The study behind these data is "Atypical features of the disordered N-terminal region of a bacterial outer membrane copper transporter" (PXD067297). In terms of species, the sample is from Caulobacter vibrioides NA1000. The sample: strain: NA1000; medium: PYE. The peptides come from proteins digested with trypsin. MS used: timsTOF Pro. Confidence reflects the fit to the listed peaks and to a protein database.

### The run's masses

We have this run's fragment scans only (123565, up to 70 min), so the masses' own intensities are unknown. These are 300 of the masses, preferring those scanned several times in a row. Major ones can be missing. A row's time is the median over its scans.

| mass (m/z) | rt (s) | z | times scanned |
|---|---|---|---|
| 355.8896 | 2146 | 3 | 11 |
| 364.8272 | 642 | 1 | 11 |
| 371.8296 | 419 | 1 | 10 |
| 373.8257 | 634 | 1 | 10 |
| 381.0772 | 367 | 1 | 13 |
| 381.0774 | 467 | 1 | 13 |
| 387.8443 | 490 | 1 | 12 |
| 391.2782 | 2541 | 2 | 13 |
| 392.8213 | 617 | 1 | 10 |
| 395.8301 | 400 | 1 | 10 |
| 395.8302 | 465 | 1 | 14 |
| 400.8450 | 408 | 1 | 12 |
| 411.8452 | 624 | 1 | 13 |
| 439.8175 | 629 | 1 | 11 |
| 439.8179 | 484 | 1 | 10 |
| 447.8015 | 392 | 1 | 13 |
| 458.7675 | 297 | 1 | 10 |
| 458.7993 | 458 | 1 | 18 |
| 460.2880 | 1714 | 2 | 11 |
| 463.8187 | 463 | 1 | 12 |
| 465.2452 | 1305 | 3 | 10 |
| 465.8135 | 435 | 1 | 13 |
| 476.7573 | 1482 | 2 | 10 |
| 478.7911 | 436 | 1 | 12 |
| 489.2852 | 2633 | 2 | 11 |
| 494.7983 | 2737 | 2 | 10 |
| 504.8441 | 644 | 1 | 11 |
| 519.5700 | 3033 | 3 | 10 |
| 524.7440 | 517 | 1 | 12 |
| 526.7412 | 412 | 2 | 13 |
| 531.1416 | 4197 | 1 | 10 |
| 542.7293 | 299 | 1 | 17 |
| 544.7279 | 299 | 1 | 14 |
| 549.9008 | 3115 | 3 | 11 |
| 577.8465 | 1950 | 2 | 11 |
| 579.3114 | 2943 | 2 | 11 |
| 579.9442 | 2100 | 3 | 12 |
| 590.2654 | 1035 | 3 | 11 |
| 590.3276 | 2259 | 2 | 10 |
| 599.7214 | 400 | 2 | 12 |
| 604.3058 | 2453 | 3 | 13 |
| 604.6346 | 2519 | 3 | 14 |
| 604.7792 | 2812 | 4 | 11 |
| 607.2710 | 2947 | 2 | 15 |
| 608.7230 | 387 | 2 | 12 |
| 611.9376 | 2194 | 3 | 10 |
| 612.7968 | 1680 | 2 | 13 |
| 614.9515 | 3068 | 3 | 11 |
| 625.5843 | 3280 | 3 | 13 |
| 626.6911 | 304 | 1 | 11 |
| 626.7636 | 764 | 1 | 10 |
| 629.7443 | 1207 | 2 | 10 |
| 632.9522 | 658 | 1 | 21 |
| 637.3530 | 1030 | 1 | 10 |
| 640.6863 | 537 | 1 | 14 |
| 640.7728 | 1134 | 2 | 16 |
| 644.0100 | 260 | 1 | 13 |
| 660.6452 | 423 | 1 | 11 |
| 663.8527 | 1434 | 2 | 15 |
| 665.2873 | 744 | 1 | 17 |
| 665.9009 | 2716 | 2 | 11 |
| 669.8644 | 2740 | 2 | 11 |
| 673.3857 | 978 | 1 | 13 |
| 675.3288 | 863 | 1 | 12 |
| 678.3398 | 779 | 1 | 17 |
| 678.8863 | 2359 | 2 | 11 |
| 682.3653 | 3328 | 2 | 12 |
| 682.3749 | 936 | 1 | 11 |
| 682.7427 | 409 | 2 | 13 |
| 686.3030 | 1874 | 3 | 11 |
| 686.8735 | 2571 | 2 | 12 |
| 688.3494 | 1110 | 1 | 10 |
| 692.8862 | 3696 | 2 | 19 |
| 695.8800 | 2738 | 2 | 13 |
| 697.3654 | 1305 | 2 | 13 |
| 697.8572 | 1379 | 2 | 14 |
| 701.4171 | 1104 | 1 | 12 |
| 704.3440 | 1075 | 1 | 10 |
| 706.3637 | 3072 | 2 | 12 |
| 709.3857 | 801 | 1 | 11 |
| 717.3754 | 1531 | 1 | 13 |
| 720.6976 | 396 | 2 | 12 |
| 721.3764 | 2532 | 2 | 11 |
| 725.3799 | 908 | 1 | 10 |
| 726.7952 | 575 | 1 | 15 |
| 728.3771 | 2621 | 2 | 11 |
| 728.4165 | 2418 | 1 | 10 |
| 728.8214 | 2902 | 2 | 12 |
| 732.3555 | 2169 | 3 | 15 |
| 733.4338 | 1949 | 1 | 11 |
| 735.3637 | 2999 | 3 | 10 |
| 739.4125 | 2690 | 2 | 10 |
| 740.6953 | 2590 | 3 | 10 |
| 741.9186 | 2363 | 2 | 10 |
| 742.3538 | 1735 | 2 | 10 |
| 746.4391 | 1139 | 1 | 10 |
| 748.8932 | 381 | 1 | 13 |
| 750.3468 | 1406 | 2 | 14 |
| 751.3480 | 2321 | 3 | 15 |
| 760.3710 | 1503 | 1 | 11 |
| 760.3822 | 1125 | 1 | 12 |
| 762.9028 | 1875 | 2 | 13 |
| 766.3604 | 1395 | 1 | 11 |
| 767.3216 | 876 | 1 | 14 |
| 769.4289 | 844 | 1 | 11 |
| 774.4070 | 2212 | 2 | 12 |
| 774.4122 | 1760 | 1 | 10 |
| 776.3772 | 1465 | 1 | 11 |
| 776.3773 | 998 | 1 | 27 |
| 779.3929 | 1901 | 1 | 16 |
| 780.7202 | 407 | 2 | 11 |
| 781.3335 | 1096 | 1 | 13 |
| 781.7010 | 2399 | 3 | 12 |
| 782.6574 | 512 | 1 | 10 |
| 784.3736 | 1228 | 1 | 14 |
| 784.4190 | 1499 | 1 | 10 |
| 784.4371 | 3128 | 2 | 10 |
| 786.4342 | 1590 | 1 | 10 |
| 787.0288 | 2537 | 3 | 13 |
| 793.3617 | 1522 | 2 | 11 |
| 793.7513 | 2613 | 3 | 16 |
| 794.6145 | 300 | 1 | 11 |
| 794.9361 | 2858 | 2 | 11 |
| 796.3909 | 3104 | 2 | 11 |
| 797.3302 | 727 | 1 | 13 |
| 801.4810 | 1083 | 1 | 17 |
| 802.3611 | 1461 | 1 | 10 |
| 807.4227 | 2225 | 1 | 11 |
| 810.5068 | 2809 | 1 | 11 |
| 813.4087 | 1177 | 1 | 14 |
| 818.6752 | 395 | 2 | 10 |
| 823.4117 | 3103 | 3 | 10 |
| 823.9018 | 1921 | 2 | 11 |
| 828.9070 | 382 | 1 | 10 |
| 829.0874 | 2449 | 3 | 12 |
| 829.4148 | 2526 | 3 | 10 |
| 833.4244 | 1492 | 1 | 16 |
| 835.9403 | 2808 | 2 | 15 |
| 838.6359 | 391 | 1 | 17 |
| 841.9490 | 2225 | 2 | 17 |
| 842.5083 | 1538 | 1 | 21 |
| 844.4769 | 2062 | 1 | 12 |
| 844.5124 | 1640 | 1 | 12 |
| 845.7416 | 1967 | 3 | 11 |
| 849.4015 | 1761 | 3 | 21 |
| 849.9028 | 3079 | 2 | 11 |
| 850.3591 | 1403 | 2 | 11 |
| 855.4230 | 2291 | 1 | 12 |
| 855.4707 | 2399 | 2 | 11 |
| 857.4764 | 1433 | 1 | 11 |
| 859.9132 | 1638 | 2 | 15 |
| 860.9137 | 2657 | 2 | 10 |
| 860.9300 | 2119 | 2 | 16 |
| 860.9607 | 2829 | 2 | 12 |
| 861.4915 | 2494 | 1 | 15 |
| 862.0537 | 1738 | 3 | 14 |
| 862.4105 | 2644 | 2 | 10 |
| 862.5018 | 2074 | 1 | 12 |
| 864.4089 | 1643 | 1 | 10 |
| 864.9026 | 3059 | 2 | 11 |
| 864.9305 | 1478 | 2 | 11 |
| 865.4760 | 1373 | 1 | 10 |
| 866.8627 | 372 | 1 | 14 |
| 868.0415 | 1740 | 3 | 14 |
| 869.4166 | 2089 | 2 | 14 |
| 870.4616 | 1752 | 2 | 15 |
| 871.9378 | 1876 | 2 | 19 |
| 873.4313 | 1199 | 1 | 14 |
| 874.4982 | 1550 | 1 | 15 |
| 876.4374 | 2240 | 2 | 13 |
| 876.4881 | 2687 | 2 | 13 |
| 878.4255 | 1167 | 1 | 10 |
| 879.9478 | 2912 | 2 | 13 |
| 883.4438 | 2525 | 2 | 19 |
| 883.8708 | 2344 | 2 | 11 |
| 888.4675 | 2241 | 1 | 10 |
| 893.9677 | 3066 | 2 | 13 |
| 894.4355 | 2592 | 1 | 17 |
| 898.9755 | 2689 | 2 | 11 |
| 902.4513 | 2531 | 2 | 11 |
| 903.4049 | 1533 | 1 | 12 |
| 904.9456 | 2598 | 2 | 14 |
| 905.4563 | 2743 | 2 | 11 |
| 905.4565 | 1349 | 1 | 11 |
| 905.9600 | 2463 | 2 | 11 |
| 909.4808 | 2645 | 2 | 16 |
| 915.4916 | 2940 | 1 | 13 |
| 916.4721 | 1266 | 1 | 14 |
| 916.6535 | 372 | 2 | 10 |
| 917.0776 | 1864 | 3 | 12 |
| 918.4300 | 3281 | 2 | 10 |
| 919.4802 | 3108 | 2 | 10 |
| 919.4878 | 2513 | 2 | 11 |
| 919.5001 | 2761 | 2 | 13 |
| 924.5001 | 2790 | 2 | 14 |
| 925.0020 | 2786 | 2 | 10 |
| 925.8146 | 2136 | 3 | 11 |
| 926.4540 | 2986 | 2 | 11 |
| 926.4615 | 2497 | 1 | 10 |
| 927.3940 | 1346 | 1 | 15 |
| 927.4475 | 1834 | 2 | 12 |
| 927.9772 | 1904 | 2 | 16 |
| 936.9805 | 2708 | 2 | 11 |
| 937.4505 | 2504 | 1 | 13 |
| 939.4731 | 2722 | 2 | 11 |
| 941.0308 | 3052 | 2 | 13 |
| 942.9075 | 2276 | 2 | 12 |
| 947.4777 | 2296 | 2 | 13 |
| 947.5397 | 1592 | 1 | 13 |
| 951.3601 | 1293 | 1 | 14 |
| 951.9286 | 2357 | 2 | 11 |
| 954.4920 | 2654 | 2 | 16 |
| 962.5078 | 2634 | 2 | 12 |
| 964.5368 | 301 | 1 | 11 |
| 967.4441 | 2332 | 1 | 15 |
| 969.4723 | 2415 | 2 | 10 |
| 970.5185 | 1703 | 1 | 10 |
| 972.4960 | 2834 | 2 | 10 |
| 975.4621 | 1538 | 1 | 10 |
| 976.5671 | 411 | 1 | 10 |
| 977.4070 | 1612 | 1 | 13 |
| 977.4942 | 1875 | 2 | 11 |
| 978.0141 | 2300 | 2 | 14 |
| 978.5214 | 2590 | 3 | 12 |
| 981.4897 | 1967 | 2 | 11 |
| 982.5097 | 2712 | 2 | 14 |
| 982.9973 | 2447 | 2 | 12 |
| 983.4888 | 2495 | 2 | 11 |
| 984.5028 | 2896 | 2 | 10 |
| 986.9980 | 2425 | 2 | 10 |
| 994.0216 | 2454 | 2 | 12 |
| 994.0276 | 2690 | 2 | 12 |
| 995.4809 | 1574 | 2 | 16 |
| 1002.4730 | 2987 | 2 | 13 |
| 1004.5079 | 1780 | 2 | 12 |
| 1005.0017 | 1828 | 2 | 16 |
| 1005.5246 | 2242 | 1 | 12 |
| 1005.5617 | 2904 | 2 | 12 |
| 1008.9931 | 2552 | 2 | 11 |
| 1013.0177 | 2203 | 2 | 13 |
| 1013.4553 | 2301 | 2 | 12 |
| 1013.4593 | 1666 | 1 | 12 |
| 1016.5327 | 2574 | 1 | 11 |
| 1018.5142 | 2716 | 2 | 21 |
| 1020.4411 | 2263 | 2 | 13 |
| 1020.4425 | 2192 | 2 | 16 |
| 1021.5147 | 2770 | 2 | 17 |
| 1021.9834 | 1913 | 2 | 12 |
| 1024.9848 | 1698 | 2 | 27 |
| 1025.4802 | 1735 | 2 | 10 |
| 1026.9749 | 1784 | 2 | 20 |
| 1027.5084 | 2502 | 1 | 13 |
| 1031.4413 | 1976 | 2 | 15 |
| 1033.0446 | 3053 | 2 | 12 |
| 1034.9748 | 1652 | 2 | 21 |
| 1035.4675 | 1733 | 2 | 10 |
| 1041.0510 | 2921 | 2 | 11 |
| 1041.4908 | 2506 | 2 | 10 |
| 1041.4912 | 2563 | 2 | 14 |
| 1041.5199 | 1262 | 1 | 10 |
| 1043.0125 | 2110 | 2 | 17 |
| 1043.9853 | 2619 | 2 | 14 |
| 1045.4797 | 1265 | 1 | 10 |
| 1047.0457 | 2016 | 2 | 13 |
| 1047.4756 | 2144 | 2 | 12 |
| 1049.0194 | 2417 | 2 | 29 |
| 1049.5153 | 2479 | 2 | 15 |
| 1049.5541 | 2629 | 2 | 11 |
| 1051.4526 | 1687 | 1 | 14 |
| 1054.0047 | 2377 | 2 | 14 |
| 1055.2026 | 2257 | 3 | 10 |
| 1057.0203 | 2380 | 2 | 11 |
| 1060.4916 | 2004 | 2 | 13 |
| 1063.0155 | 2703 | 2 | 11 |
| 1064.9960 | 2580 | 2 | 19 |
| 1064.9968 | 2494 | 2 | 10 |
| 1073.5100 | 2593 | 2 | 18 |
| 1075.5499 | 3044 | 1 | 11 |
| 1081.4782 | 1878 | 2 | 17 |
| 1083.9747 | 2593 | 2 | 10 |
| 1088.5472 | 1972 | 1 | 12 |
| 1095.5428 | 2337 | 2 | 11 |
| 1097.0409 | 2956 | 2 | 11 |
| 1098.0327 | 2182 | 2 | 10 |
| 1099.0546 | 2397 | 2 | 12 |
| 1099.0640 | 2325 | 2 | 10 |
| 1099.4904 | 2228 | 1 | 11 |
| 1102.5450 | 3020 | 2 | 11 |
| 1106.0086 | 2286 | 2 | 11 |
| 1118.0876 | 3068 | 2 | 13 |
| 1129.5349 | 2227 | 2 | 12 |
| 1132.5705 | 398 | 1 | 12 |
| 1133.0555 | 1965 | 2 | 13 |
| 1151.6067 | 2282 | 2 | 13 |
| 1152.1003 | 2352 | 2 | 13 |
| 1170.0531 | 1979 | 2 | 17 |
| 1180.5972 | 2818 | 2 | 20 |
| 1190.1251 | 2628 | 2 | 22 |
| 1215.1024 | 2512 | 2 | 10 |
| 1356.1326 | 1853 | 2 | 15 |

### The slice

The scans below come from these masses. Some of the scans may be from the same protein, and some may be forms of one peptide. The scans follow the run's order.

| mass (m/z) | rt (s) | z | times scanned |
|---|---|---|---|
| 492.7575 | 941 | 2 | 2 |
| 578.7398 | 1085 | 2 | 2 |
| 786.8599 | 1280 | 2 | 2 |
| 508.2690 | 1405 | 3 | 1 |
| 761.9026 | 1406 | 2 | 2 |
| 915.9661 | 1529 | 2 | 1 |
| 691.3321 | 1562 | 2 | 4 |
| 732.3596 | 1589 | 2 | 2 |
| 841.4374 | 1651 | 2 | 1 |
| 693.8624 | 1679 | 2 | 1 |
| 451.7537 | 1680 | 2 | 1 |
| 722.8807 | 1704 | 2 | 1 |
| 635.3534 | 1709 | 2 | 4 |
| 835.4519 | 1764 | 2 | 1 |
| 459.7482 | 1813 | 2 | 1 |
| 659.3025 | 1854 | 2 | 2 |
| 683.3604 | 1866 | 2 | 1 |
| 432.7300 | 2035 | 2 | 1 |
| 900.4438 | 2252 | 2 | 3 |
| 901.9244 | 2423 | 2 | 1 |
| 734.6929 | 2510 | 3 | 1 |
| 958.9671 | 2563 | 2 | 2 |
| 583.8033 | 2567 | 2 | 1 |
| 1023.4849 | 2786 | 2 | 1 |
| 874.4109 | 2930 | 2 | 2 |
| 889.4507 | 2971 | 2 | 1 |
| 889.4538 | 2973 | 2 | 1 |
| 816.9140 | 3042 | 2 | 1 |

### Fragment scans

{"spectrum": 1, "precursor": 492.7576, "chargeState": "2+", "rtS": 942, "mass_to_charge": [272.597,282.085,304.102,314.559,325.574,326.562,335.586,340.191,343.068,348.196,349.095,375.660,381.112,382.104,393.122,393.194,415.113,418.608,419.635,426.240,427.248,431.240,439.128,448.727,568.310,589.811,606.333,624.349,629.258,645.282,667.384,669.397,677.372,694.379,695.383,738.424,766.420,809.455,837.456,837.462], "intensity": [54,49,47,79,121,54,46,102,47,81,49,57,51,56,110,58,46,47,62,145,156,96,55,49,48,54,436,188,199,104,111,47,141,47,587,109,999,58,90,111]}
Top hit: RAPTPTAAAE (almost certain, 99%)
Protein: Exodeoxyribonuclease 7 large subunit (xseA, B8GYM1)
Peak assignments: 766.42: b8; 695.38: b7; 606.33: b6-H2O; 624.35: b6; 677.37: b7-H2O; 667.38: a7; 738.42: a8; 837.46: b9; 348.20: b7^2+

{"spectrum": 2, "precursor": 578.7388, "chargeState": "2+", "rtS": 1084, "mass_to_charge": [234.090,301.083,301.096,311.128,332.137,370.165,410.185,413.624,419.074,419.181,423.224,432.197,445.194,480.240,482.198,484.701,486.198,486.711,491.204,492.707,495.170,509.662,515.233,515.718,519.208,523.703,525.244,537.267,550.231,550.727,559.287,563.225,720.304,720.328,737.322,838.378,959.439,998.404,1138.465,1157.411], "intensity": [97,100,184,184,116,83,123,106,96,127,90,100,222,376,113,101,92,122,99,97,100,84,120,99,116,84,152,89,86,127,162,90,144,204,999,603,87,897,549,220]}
Top hit: GTC(+57.02)TC(+57.02)PGFEK (almost certain, 99%)
Protein: SWIM zinc finger family protein (CCNA_03596, A0A0H3CC00)
Peak assignments: 737.32: y6; 998.40: y8; 838.38: y7; 480.24: y4; 301.10: b3-H2O; 559.29: y5-H2O; 720.30: y6-NH3; 423.22: y3; 550.23: y9^2+

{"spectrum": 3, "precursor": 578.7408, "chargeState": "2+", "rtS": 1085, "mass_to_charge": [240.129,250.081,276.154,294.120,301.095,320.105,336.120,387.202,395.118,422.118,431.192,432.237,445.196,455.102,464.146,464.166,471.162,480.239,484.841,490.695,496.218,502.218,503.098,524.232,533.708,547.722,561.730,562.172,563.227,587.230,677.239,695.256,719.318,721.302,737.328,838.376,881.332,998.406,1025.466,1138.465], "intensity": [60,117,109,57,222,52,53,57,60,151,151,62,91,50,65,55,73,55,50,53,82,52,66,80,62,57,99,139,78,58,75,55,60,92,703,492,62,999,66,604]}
The same precursor as scan 2 and at about the same time. Shared peaks include scan 2's y4, y6, y7 and y8.
Top hit: GTC(+57.02)TC(+57.02)PGFEK (almost certain, 99%)
Protein: SWIM zinc finger family protein (CCNA_03596, A0A0H3CC00)
Peak assignments: 998.41: y8; 737.33: y6; 838.38: y7; 301.10: b3-H2O; 422.12: internal C(+57.02)TC(+57.02); 431.19: internal PGFE; 562.17: b5-H2O; 276.15: y2; 677.24: b6; 881.33: b8; 719.32: y6-H2O; 480.24: y4

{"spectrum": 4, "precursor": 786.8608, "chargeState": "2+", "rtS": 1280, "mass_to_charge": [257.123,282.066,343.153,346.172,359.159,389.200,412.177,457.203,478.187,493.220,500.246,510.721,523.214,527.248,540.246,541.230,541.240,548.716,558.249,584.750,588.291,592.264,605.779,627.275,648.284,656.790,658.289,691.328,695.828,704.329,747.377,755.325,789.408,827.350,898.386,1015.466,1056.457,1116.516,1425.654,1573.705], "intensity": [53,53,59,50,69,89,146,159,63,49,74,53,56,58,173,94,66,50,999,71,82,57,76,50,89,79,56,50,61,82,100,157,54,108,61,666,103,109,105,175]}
Top hit: AQEQTPGDASAQQLE (almost certain, 99%)
Protein: Sulfite reductase, beta subunit (cysI, A0A0H3C5T3)
Peak assignments: 558.25: b5; 1015.47: y10; 457.20: b4; 1116.52: y11; 827.35: b8; 1425.65: b14; 1056.46: b11; 389.20: y3; 588.29: y5; 898.39: b9; 257.12: internal QQ

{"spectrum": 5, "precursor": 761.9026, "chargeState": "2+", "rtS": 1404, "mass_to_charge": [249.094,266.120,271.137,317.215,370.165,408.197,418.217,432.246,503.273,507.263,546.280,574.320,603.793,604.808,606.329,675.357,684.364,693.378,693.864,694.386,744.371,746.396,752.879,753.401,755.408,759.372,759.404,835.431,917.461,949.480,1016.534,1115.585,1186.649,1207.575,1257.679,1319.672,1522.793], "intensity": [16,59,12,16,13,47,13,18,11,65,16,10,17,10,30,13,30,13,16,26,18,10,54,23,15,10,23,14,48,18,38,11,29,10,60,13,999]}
Top hit: HQAAVVSAANAADLGK (almost certain, 99%)
Protein: SWIM zinc finger family protein (CCNA_03596, A0A0H3CC00)
Peak assignments: 1522.79: precursor; 507.26: b5; 1257.68: y14; 266.12: b2; 752.88: precursor-H2O^2+; 917.46: y10; 408.20: b4; 1016.53: y11; 684.36: y15-H2O^2+; 606.33: b6; 1186.65: y13; 759.40: y8; 753.40: precursor-NH3^2+; 949.48: b10; 432.25: y4; 603.79: b13^2+; 317.22: y3; 249.09: b2-NH3; 546.28: b12^2+; 835.43: b9; 418.22: b9^2+; 693.38: b7; 1319.67: b14; 675.36: b7-H2O; 271.14: internal QAA; 1115.59: y12; 503.27: y5; 574.32: y6; 746.40: b8-H2O

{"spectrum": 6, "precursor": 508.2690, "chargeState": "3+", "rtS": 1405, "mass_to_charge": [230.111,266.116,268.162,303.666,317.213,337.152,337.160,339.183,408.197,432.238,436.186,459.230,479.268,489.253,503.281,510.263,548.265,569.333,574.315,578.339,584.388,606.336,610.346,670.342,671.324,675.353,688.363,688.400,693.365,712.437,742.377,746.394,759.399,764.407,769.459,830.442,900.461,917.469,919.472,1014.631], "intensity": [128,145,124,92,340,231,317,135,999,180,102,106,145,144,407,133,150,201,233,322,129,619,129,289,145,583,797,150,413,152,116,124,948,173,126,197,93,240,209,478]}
Same neutral mass as scan 5, in a different charge state and at about the same time. Shared peaks include that scan's b6, b7, y3, y4, y5, y6, y8 and y10.
Top hit: HQAAVVSAANAADLGK (almost certain, 99%)
Protein: SWIM zinc finger family protein (CCNA_03596, A0A0H3CC00)
Peak assignments: 408.20: b4; 759.40: y8; 688.36: y7; 606.34: b6; 675.35: b7-H2O; 693.37: b7; 503.28: y5; 317.21: y3; 578.34: a6; 337.16: b3; 670.34: y7-H2O; 917.47: y10; 574.32: y6; 830.44: y9; 432.24: y4; 764.41: b8; 671.32: y7-NH3; 489.25: b5-H2O; 230.11: internal SAA; 746.39: b8-H2O; 742.38: y8-NH3; 459.23: y10^2+; 303.67: b6^2+

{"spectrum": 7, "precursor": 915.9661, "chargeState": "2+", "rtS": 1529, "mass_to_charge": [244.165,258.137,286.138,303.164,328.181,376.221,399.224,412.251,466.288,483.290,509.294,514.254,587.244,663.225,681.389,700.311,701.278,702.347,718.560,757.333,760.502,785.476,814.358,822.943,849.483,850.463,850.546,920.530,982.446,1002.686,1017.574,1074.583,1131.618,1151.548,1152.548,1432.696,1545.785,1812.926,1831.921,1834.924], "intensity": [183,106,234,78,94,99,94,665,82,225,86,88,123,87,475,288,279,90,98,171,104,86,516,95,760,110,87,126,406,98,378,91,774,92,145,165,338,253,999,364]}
Top hit: DAVIDGEGGPAPAPTAPAPK (almost certain, 99%)
Protein: Exodeoxyribonuclease 7 large subunit (xseA, B8GYM1)
Peak assignments: 1131.62: y13; 849.48: y9; 412.25: y4; 814.36: b9; 681.39: y7; 982.45: b11; 1017.57: y11; 1545.79: y17; 700.31: b7; 286.14: b3; 483.29: y5; 244.17: y2; 757.33: b8; 1432.70: y16; 920.53: y10; 822.94: y18^2+; 399.22: b4; 1074.58: y12; 514.25: b5; 509.29: y11^2+

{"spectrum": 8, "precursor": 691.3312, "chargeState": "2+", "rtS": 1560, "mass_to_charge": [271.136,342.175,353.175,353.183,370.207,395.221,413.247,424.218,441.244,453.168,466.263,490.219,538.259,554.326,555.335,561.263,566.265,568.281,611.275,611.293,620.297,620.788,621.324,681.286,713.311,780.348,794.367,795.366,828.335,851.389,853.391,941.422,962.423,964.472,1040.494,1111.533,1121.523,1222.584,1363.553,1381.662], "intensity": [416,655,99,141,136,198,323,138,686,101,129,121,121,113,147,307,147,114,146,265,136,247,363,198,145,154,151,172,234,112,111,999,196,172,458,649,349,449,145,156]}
Top hit: AAQAVLDAHEDIE (almost certain, 99%)
Protein: Endoribonuclease YbeY (ybeY, B8GX09)
Peak assignments: 941.42: y8; 441.24: b5; 342.18: b4; 1111.53: y10; 1040.49: y9; 271.14: b3; 1121.52: b11; 413.25: a5; 561.26: b11^2+; 611.29: y11-H2O^2+; 828.34: y7; 1381.66: precursor; 713.31: y6; 424.22: b5-NH3; 370.21: internal AQAV; 620.30: y11^2+; 554.33: b6

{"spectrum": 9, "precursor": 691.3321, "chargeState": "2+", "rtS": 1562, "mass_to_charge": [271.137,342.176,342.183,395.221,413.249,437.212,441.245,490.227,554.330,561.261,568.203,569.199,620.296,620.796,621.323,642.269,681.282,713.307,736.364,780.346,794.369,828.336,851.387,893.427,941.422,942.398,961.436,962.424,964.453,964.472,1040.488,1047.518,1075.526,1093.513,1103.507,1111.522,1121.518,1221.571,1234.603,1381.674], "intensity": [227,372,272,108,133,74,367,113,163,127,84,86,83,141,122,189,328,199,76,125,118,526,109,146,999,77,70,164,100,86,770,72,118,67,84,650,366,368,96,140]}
The same precursor as scan 8 and at about the same time. Recurring here: that scan's b11, b11^2+, y6, y7, y8, y9, y10 and y11^2+.
Top hit: AAQAVLDAHEDIE (almost certain, 99%)
Protein: Endoribonuclease YbeY (ybeY, B8GX09)
Peak assignments: 941.42: y8; 1040.49: y9; 1111.52: y10; 828.34: y7; 342.18: b4; 1221.57: y11-H2O; 441.25: b5; 1121.52: b11; 271.14: b3; 713.31: y6; 642.27: y5; 554.33: b6; 413.25: a5; 561.26: b11^2+; 1234.60: b12; 1103.51: b11-H2O; 620.30: y11^2+; 437.21: internal LDAH; 1093.51: y10-H2O

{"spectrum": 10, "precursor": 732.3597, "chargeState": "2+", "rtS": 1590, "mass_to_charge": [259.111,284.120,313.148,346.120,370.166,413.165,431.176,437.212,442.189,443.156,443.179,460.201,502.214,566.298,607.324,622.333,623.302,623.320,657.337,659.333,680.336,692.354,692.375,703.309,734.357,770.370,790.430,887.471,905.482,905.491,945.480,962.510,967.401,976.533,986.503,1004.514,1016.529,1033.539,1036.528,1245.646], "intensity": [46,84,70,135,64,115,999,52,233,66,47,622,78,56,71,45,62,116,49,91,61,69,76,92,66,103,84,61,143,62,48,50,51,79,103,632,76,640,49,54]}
Top hit: NPLPNASPGGVPNTE (about even, 60%) or something else (about even, 40%)
Protein: NADH-quinone oxidoreductase subunit J (nuoJ, A0A0H3C9B2), if the peptide is right
Peak assignments: 1004.51: b11; 460.20: y4; 442.19: y4-H2O; 346.12: y3-NH3; 770.37: y8; 986.50: b11-H2O; 607.32: b6; 313.15: internal PNT; 443.18: y4-NH3

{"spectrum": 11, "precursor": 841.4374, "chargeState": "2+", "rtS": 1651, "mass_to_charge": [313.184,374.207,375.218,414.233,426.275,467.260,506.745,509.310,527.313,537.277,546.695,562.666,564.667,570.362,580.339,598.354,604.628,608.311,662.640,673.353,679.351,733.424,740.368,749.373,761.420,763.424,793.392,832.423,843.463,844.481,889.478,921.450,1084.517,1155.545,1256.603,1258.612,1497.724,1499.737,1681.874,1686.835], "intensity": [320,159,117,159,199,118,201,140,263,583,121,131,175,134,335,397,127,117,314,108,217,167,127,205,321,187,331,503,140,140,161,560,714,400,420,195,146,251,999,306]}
Top hit: IAQLTAYQNAAYAQR (almost certain, 99%)
Protein: 2-oxoacid ferredoxin oxidoreductase Vor (vor, A0A0H3CCR2)
Peak assignments: 1084.52: y9; 537.28: y4; 921.45: y8; 832.42: precursor-H2O^2+; 1256.60: y11; 1155.55: y10; 598.35: b6; 580.34: b6-H2O; 793.39: y7; 761.42: b7; 313.18: b3; 527.31: b5; 679.35: y6; 749.37: y13^2+; 426.28: b4; 733.42: a7; 889.48: b8; 414.23: internal AQLT; 1497.72: y13; 509.31: b5-H2O; 570.36: a6; 740.37: y13-H2O^2+; 608.31: y5

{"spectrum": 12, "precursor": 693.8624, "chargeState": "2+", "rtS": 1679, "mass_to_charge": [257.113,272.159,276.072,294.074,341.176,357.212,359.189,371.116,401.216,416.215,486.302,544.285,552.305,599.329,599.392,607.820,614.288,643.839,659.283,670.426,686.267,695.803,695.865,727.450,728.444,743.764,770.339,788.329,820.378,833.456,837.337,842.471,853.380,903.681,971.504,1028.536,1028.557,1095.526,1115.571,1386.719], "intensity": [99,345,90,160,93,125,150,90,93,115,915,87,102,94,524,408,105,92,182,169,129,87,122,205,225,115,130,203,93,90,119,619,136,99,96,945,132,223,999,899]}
Top hit: TAVSGEDGALPLTR (almost certain, 99%)
Protein: 2-oxoacid ferredoxin oxidoreductase Vor (vor, A0A0H3CCR2)
Peak assignments: 1115.57: y11; 1028.54: y10; 486.30: y4; 1386.72: precursor; 842.47: y8; 599.39: y5; 607.82: y12^2+; 272.16: b3; 727.45: y7; 788.33: b9; 670.43: y6; 359.19: b4; 770.34: b9-H2O; 416.22: b5; 971.50: y9; 341.18: b4-H2O

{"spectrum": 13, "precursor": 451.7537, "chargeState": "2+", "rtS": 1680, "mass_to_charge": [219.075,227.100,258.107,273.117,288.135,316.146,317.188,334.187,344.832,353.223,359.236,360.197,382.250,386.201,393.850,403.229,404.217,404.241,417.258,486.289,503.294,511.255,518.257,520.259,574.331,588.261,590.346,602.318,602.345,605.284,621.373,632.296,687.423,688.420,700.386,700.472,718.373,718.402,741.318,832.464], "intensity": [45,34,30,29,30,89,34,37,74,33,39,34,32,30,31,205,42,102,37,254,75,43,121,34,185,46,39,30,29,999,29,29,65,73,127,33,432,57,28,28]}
Top hit: ALISDLDR (highly likely, 90%)
Protein: Exodeoxyribonuclease 7 large subunit (xseA, B8GYM1)
Peak assignments: 605.28: y5; 718.37: y6; 403.23: y3; 518.26: y4; 588.26: y5-NH3; 386.20: y3-NH3; 273.12: y2-NH3

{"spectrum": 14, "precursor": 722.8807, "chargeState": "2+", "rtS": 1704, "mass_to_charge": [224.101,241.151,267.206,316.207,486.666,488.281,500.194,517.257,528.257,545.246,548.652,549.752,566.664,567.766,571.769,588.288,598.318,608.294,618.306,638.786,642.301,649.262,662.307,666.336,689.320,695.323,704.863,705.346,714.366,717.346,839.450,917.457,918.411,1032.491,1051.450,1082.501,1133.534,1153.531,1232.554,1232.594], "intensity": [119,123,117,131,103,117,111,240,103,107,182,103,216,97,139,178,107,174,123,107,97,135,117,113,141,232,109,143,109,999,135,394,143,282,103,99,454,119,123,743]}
Top hit: LVVTDSIEASDPAK (almost certain, 99%)
Protein: Ribose-phosphate pyrophosphokinase (prs, B8GZV1)
Peak assignments: 717.35: y7; 1232.59: y12; 1133.53: y11; 917.46: y9; 1032.49: y10; 517.26: y5; 588.29: y6; 608.29: y12-NH3^2+; 839.45: b8-H2O; 666.34: y13^2+; 714.37: precursor-NH3^2+

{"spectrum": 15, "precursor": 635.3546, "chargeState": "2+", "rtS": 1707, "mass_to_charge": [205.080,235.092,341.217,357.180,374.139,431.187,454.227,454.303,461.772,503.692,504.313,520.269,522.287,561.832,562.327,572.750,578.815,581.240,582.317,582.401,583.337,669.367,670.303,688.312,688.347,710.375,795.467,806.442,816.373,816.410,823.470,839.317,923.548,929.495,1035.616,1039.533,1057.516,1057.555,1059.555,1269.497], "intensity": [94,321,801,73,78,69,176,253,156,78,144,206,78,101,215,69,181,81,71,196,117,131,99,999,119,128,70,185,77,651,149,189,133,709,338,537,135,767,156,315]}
Top hit: LVQIKPGEGISE (almost certain, 99%)
Protein: NADH-quinone oxidoreductase subunit J (nuoJ, A0A0H3C9B2)
Peak assignments: 688.31: y7; 341.22: b3; 1057.56: y10; 929.50: y9; 816.41: y8; 1039.53: y10-H2O; 1035.62: b10; 235.09: y2; 454.30: b4; 520.27: y10-H2O^2+; 582.40: b5; 578.82: y11^2+; 454.23: internal PGEGI; 461.77: b9^2+; 561.83: b11^2+; 670.30: y7-H2O; 357.18: internal GEGI

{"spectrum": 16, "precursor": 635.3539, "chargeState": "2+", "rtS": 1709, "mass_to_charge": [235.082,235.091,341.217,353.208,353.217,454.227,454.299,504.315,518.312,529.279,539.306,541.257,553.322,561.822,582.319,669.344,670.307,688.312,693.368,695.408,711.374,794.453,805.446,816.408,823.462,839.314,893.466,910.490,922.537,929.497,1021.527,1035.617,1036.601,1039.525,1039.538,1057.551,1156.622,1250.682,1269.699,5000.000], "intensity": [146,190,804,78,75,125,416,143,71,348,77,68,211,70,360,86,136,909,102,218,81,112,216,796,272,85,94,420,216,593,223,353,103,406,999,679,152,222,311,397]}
The same precursor as scan 15 and at about the same time. Shared peaks include that scan's b4, b10, b11^2+, y2, y7, y8, y9 and y10.
Top hit: LVQIKPGEGISE (almost certain, 99%)
Protein: NADH-quinone oxidoreductase subunit J (nuoJ, A0A0H3C9B2)
Peak assignments: 1039.54: y10-H2O; 688.31: y7; 341.22: b3; 816.41: y8; 1057.55: y10; 929.50: y9; 454.30: b4; 1035.62: b10; 529.28: y10^2+; 1269.70: precursor; 922.54: b9; 553.32: b11-NH3^2+; 235.09: y2; 1156.62: y11; 670.31: y7-H2O; 454.23: internal PGEGI; 518.31: b10^2+; 561.82: b11^2+; 541.26: internal PGEGIS

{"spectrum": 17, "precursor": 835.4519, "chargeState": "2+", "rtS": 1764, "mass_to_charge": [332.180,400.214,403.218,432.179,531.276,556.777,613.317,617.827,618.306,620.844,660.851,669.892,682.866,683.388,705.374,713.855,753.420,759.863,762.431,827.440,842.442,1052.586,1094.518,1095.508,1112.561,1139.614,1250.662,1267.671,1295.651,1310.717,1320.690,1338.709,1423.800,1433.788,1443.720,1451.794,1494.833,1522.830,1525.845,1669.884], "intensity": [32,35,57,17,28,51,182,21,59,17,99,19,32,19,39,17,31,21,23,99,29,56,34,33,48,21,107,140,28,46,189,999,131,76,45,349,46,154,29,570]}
Top hit: LLSGNSNRPLSQAIAE (almost certain, 99%)
Protein: Ribose-phosphate pyrophosphokinase (prs, B8GZV1)
Peak assignments: 1338.71: b13; 1669.88: precursor; 1451.79: b14; 1320.69: b13-H2O; 1522.83: b15; 1267.67: b12; 1423.80: a14; 660.85: b13-H2O^2+; 1433.79: b14-H2O; 618.31: y6; 403.22: y4; 1052.59: b10; 1310.72: a13; 1494.83: a15; 1443.72: y14; 332.18: y3; 842.44: b8; 531.28: y5; 1139.61: b11; 713.86: y14-NH3^2+

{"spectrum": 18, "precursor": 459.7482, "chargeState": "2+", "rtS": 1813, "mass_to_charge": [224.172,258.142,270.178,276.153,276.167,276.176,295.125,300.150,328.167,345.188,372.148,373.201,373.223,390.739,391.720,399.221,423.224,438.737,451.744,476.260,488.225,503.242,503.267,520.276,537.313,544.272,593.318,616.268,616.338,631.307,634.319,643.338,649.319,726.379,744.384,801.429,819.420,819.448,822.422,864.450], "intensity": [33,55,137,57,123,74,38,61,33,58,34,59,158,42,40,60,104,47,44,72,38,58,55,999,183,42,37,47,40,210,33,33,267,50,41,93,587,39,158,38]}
Top hit: VGLEPFKE (almost certain, 99%)
Protein: Sulfite reductase, beta subunit (cysI, A0A0H3C5T3)
Peak assignments: 520.28: y4; 819.42: y7; 649.32: y5; 631.31: y5-H2O; 373.22: internal PFK; 270.18: b3; 276.17: internal FK; 423.22: y3; 801.43: y7-H2O; 399.22: b4; 503.24: y4-NH3; 276.15: y2; 258.14: y2-H2O; 744.38: y6-H2O; 643.34: b6

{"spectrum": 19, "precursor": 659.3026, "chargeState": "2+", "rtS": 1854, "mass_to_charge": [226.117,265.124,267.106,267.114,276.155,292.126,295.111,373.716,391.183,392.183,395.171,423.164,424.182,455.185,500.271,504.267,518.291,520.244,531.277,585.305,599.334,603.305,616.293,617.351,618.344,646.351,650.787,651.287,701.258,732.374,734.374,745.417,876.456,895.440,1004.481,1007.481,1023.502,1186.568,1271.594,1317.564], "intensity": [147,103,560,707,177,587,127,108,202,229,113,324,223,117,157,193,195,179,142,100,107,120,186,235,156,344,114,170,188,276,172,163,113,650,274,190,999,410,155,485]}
Top hit: MYQYDLIDKE (almost certain, 99%)
Protein: Sulfite reductase, beta subunit (cysI, A0A0H3C5T3)
Peak assignments: 1023.50: y8; 267.11: a2; 895.44: y7; 1186.57: y9; 423.16: b3; 732.37: y6; 617.35: y5; 392.18: internal YDL; 391.18: y3; 504.27: y4; 701.26: b5; 276.16: y2; 651.29: precursor-NH3^2+ isotope; 295.11: b2; 650.79: precursor-NH3^2+; 395.17: a3; 599.33: y5-H2O

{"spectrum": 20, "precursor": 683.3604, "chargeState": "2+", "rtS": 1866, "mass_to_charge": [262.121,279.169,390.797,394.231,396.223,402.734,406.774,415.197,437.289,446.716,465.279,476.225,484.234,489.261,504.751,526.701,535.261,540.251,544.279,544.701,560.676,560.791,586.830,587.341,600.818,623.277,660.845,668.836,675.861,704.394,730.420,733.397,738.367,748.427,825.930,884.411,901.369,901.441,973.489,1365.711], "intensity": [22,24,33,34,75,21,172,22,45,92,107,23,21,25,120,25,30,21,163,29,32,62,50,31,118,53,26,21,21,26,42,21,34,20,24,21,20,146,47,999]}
Top hit: PKPAAPPAGQGDLF (highly likely, 85%) or something else (less likely, 15%)
Protein: Exodeoxyribonuclease 7 large subunit (xseA, B8GYM1)
Peak assignments: 1365.71: precursor; 544.28: b12^2+; 901.44: y9; 600.82: b13^2+; 465.28: b5; 437.29: a5; 730.42: b8; 394.23: b9^2+; 279.17: y2; 884.41: y9-NH3

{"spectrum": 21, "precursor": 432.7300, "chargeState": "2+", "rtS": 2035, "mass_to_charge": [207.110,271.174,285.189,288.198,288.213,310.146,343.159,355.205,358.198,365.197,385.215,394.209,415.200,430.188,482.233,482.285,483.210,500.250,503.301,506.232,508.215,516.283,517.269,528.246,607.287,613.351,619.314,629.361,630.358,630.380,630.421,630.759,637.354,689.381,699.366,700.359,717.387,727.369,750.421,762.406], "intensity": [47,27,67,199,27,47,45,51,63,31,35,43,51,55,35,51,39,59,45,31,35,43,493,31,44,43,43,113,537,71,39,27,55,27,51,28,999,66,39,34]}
Top hit: FSLNDLR (highly likely, 95%)
Protein: Sulfite reductase, beta subunit (cysI, A0A0H3C5T3)
Peak assignments: 717.39: y6; 630.36: y5; 517.27: y4; 288.20: y2; 500.25: y4-NH3; 699.37: y6-H2O; 207.11: a2; 343.16: internal LND; 385.22: y3-H2O; 700.36: y6-NH3; 271.17: y2-NH3

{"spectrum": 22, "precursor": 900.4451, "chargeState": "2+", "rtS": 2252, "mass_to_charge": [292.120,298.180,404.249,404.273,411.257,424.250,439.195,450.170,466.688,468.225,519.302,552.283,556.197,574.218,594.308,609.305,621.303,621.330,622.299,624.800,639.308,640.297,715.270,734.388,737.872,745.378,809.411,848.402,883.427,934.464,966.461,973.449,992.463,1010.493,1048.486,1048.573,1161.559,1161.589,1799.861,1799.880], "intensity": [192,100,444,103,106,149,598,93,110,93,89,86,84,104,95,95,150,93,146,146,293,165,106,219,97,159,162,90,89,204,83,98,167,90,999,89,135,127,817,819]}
Top hit: FYQLSLGGSGAEDASIGK (almost certain, 99%)
Protein: Sulfite reductase, beta subunit (cysI, A0A0H3C5T3)
Peak assignments: 1048.49: y12; 1799.88: precursor; 439.20: b3; 404.25: y4; 639.31: b5; 734.39: b6-H2O; 934.46: y10; 809.41: b7; 745.38: y16^2+; 621.30: b5-H2O; 622.30: b5-NH3; 624.80: y14^2+; 1161.59: y13; 973.45: y11-H2O; 1010.49: b10; 552.28: b4

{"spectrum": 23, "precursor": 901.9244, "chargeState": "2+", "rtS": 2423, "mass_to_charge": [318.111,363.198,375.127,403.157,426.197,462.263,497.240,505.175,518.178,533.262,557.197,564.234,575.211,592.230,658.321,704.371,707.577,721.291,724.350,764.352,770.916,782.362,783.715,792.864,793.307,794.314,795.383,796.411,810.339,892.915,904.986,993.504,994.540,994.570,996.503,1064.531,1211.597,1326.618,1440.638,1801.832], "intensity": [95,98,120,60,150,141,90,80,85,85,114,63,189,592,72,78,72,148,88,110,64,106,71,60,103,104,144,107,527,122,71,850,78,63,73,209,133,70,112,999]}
Top hit: AFGNSDFAPTADFVTSR (almost certain, 99%)
Protein: 2-oxoacid ferredoxin oxidoreductase Vor (vor, A0A0H3CCR2)
Peak assignments: 993.50: y9; 592.23: b6; 810.34: b8; 1064.53: y10; 575.21: b6-NH3; 721.29: b7-H2O; 795.38: y7; 462.26: y4; 1211.60: y11; 892.92: precursor-H2O^2+; 1440.64: b14; 764.35: y14^2+; 794.31: b8-NH3 isotope; 793.31: b8-NH3; 363.20: y3; 724.35: y6; 1326.62: y12; 564.23: a6; 792.86: y15^2+

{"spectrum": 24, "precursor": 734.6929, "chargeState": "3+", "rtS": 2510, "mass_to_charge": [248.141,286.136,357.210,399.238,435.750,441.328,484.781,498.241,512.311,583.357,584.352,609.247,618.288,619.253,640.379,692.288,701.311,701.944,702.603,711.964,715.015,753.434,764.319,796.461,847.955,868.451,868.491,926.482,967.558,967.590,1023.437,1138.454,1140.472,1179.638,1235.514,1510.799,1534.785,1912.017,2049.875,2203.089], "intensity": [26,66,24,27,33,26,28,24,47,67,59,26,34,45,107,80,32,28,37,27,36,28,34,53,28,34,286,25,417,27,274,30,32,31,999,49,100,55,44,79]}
Top hit: REILAGLDVPDPYASDEEGR (highly likely, 90%)
Protein: Endoribonuclease YbeY (ybeY, B8GX09)
Peak assignments: 1235.51: y11; 967.56: b9; 868.49: b8; 1023.44: y9; 640.38: b6; 692.29: y6; 583.36: b5; 1510.80: b14; 512.31: b4; 1179.64: b11; 1138.45: y10; 399.24: b3; 609.25: y11-H2O^2+

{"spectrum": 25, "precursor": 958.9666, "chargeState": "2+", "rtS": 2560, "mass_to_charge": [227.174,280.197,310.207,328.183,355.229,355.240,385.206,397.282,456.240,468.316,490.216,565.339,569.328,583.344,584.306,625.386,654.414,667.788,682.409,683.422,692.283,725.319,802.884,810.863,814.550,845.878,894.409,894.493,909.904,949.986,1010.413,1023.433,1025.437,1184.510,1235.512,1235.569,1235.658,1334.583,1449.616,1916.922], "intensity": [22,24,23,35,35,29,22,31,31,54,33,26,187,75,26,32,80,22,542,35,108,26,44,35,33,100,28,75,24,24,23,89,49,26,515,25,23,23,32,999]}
Against scan 24, the neutral mass is about 285.14 Da lighter. Recurring here: that scan's y6, y9 and y11. Moved by the same mass: scan 24's b4 to 227.17 (b2 here), b8 to 583.34 (b6 here), b9 to 682.41 (b7 here), b11 to 894.49 (b9 here).
Top hit: ILAGLDVPDPYASDEEGR (highly likely, 90%)
Protein: Endoribonuclease YbeY (ybeY, B8GX09)
Peak assignments: 1916.92: precursor; 682.41: b7; 1235.51: y11; 692.28: y6; 845.88: y16^2+; 1023.43: y9; 654.41: a7; 583.34: b6; 894.49: b9; 468.32: b5; 328.18: internal LDV; 355.23: b4; 490.22: y4; 1449.62: y13; 725.32: y13^2+; 565.34: b6-H2O; 280.20: b3-H2O; 1334.58: y12; 227.17: b2; 385.21: internal GLDV; 667.79: y12^2+

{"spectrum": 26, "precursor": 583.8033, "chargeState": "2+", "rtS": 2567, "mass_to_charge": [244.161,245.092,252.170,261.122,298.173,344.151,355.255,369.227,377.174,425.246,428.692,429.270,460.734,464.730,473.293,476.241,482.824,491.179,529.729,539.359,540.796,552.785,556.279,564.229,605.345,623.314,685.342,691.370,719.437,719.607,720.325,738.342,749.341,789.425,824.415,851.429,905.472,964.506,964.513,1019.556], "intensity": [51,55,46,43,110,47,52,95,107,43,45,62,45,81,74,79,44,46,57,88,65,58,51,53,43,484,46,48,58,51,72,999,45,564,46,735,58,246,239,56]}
Top hit: TTLIDFVSDR (almost certain, 99%)
Protein: Exodeoxyribonuclease 7 large subunit (xseA, B8GYM1)
Peak assignments: 738.34: y6; 851.43: y7; 623.31: y5; 964.51: y8; 298.17: b3-H2O; 377.17: y3; 476.24: y4; 720.33: y6-H2O; 429.27: b4; 691.37: b6

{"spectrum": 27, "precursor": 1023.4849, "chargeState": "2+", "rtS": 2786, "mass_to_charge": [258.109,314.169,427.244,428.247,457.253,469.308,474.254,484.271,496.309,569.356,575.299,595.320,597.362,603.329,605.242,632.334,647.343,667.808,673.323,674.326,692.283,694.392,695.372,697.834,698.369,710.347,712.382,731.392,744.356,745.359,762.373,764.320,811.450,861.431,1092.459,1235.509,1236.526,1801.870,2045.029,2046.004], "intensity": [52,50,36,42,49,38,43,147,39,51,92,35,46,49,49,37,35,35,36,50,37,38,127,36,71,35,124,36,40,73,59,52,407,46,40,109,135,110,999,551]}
Relative to scan 25, the neutral mass is about 129.04 Da heavier. Shared peaks include that scan's y6 and y11. Shifted by that mass: that scan's b4 to 484.27 (b5 here), b5 to 597.36 (b6 here), b6 to 712.38 (b7 here), b7 to 811.45 (b8 here).
Top hit: EILAGLDVPDPYASDEEGR (highly likely, 90%)
Protein: Endoribonuclease YbeY (ybeY, B8GX09)
Peak assignments: 811.45: b8; 484.27: b5; 712.38: b7; 1235.51: y11; 605.24: y5; 597.36: b6; 692.28: y6; 427.24: b4; 667.81: y12^2+

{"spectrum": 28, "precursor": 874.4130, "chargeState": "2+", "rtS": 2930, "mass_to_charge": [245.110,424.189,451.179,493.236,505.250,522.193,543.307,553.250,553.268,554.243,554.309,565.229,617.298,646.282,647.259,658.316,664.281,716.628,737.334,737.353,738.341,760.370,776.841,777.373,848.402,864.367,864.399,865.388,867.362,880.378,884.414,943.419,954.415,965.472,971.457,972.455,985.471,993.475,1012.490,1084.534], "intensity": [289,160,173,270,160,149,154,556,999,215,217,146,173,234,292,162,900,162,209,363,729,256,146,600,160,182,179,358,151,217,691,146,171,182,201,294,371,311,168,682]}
Top hit: DYATNVLSFPSPPNPE (almost certain, 99%)
Protein: Endoribonuclease YbeY (ybeY, B8GX09)
Peak assignments: 553.27: y5; 664.28: b6; 884.41: y8; 1084.53: y10; 777.37: b7; 737.35: y7; 993.48: b9-H2O; 647.26: b6-NH3; 245.11: y2; 646.28: b6-H2O; 971.46: y9; 864.40: b8; 451.18: b4; 954.42: y9-NH3; 565.23: b5

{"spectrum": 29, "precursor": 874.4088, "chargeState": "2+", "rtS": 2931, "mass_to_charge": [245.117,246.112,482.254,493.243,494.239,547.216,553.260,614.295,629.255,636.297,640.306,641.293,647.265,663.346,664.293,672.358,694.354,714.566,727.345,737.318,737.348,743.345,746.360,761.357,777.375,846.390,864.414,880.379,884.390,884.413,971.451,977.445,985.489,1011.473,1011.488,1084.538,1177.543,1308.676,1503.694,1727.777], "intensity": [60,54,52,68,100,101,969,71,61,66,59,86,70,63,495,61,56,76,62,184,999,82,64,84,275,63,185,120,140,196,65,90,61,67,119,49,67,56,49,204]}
Same precursor as scan 28 and at about the same time. Recurring here: scan 28's b7, b8, y2, y5, y7, y8, y9 and y10.
Top hit: DYATNVLSFPSPPNPE (highly likely, 90%)
Protein: Endoribonuclease YbeY (ybeY, B8GX09)
Peak assignments: 737.35: y7; 553.26: y5; 664.29: b6; 777.38: b7; 884.41: y8; 864.41: b8; 547.22: b5-H2O; 647.27: b6-NH3; 493.24: internal PSPPN; 1011.47: b9; 1177.54: b11-H2O; 636.30: a6; 971.45: y9; 846.39: b8-H2O; 245.12: y2; 640.31: y6; 1084.54: y10; 1503.69: b14

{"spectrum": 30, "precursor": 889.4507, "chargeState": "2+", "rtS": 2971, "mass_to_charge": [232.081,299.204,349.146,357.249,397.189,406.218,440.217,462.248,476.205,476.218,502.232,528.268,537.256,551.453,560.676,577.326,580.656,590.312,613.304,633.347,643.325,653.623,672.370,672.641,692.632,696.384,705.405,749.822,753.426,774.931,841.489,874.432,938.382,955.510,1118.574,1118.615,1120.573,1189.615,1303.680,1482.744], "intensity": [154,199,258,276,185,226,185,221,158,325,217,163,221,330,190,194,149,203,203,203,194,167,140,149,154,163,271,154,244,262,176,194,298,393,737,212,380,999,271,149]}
Top hit: GDGFVLAYDPDISAPIK (more likely than not, 80%) or something else (less likely, 20%)
Protein: 2-hydroxy-6-oxo-6-phenylhexa-2,4-dienoate hydrolase (CCNA_03749, A0A0H3CDX7), if the peptide is right
Peak assignments: 1189.62: y11; 1118.57: y10; 955.51: y9; 476.22: b5; 357.25: y3; 774.93: y14^2+

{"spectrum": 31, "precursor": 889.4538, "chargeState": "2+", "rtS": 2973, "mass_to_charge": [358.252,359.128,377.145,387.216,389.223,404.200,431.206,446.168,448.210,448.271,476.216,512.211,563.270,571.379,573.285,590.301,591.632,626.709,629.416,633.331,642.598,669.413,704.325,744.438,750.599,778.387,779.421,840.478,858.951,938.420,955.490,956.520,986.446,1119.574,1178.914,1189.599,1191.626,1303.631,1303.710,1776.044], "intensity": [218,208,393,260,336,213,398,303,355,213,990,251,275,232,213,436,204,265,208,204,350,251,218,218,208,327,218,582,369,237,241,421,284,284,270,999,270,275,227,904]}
Top hit: GDGFVLAYDPDISAPIK (more likely than not, 70%) or something else (less likely, 30%)
Protein: 2-hydroxy-6-oxo-6-phenylhexa-2,4-dienoate hydrolase (CCNA_03749, A0A0H3CDX7), if the peptide is right
Peak assignments: 1189.60: y11; 476.22: b5; 840.48: y8; 377.15: b4; 955.49: y9; 938.42: b9; 359.13: b4-H2O

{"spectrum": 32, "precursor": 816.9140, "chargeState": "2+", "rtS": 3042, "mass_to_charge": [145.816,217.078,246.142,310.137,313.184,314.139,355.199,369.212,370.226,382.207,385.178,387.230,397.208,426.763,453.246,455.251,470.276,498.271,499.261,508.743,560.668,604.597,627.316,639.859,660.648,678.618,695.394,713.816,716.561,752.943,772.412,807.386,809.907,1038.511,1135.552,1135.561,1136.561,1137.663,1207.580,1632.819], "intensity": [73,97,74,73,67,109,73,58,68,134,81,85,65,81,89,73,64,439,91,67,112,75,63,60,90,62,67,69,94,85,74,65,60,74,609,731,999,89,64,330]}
Top hit: GGQALAPPDMYPLFR (less likely, 30%) or something else (more likely than not, 70%)
Protein: 2-hydroxy-6-oxo-6-phenylhexa-2,4-dienoate hydrolase (CCNA_03749, A0A0H3CDX7), if the peptide is right
Peak assignments: 1136.56: y9 isotope; 1135.56: y9; 498.27: b6; 1632.82: precursor; 1038.51: y8; 695.39: y5; 807.39: b9; 470.28: a6

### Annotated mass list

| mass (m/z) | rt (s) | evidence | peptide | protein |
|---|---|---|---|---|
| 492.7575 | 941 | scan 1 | RAPTPTAAAE | xseA |
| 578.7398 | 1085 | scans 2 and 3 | GTC(+57.02)TC(+57.02)PGFEK | SWIM zinc finger family protein (A0A0H3CC00) |
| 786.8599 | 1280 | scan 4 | AQEQTPGDASAQQLE | cysI |
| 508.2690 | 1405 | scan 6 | HQAAVVSAANAADLGK | SWIM zinc finger family protein (A0A0H3CC00) |
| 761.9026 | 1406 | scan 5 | HQAAVVSAANAADLGK | SWIM zinc finger family protein (A0A0H3CC00) |
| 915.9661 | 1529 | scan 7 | DAVIDGEGGPAPAPTAPAPK | xseA |
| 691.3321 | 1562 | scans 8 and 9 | AAQAVLDAHEDIE | ybeY |
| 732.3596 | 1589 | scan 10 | NPLPNASPGGVPNTE (uncertain) | nuoJ, if the peptide is right |
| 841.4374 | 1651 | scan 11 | IAQLTAYQNAAYAQR | vor |
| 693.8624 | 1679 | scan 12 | TAVSGEDGALPLTR | vor |
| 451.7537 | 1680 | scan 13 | ALISDLDR | xseA |
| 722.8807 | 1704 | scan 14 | LVVTDSIEASDPAK | prs |
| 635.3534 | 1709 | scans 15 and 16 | LVQIKPGEGISE | nuoJ |
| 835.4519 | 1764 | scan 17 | LLSGNSNRPLSQAIAE | prs |
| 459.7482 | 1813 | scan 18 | VGLEPFKE | cysI |
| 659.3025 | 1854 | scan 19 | MYQYDLIDKE | cysI |
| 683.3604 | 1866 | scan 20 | PKPAAPPAGQGDLF | xseA |
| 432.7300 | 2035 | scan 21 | FSLNDLR | cysI |
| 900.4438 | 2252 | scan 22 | FYQLSLGGSGAEDASIGK | cysI |
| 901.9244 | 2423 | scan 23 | AFGNSDFAPTADFVTSR | vor |
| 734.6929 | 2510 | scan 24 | REILAGLDVPDPYASDEEGR | ybeY |
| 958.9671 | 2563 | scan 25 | ILAGLDVPDPYASDEEGR | ybeY |
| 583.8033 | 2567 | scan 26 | TTLIDFVSDR | xseA |
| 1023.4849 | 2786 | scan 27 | EILAGLDVPDPYASDEEGR | ybeY |
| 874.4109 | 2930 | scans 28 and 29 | DYATNVLSFPSPPNPE | ybeY |
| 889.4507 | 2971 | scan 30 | GDGFVLAYDPDISAPIK (uncertain) | 2-hydroxy-6-oxo-6-phenylhexa-2,4-dienoate hydrolase (A0A0H3CDX7), if the peptide is right |
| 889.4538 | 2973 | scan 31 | GDGFVLAYDPDISAPIK (uncertain) | 2-hydroxy-6-oxo-6-phenylhexa-2,4-dienoate hydrolase (A0A0H3CDX7), if the peptide is right |
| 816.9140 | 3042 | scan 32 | GGQALAPPDMYPLFR (only a guess) | 2-hydroxy-6-oxo-6-phenylhexa-2,4-dienoate hydrolase (A0A0H3CDX7), if the peptide is right |

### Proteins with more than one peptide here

- Scans 1, 7, 13, 20 and 26: 5 peptides of Exodeoxyribonuclease 7 large subunit (xseA, B8GYM1). These scans cover residues 251-270, 281-288, 470-489 and 492-505 of its 505 residues.
- Scans 2, 3, 5 and 6: 2 peptides of SWIM zinc finger family protein (CCNA_03596, A0A0H3CC00). These scans cover residues 63-72 and 78-93 of its 135 residues.
- Scans 4, 18, 19, 21 and 22: 5 peptides of Sulfite reductase, beta subunit (cysI, A0A0H3C5T3). These scans cover residues 1-10, 343-357, 366-372, 482-499 and 538-545 of its 552 residues.
- Scans 8, 9, 24, 25, 27, 28 and 29: 5 peptides of Endoribonuclease YbeY (ybeY, B8GX09). These scans cover residues 28-40, 65-80 and 138-157 of its 157 residues.
- Scans 11, 12 and 23: 3 peptides of 2-oxoacid ferredoxin oxidoreductase Vor (vor, A0A0H3CCR2). These scans cover residues 815-831, 945-959 and 972-985 of its 1146 residues.
- Scans 14 and 17: 2 peptides of Ribose-phosphate pyrophosphokinase (prs, B8GZV1). These scans cover residues 3-18 and 267-280 of its 312 residues.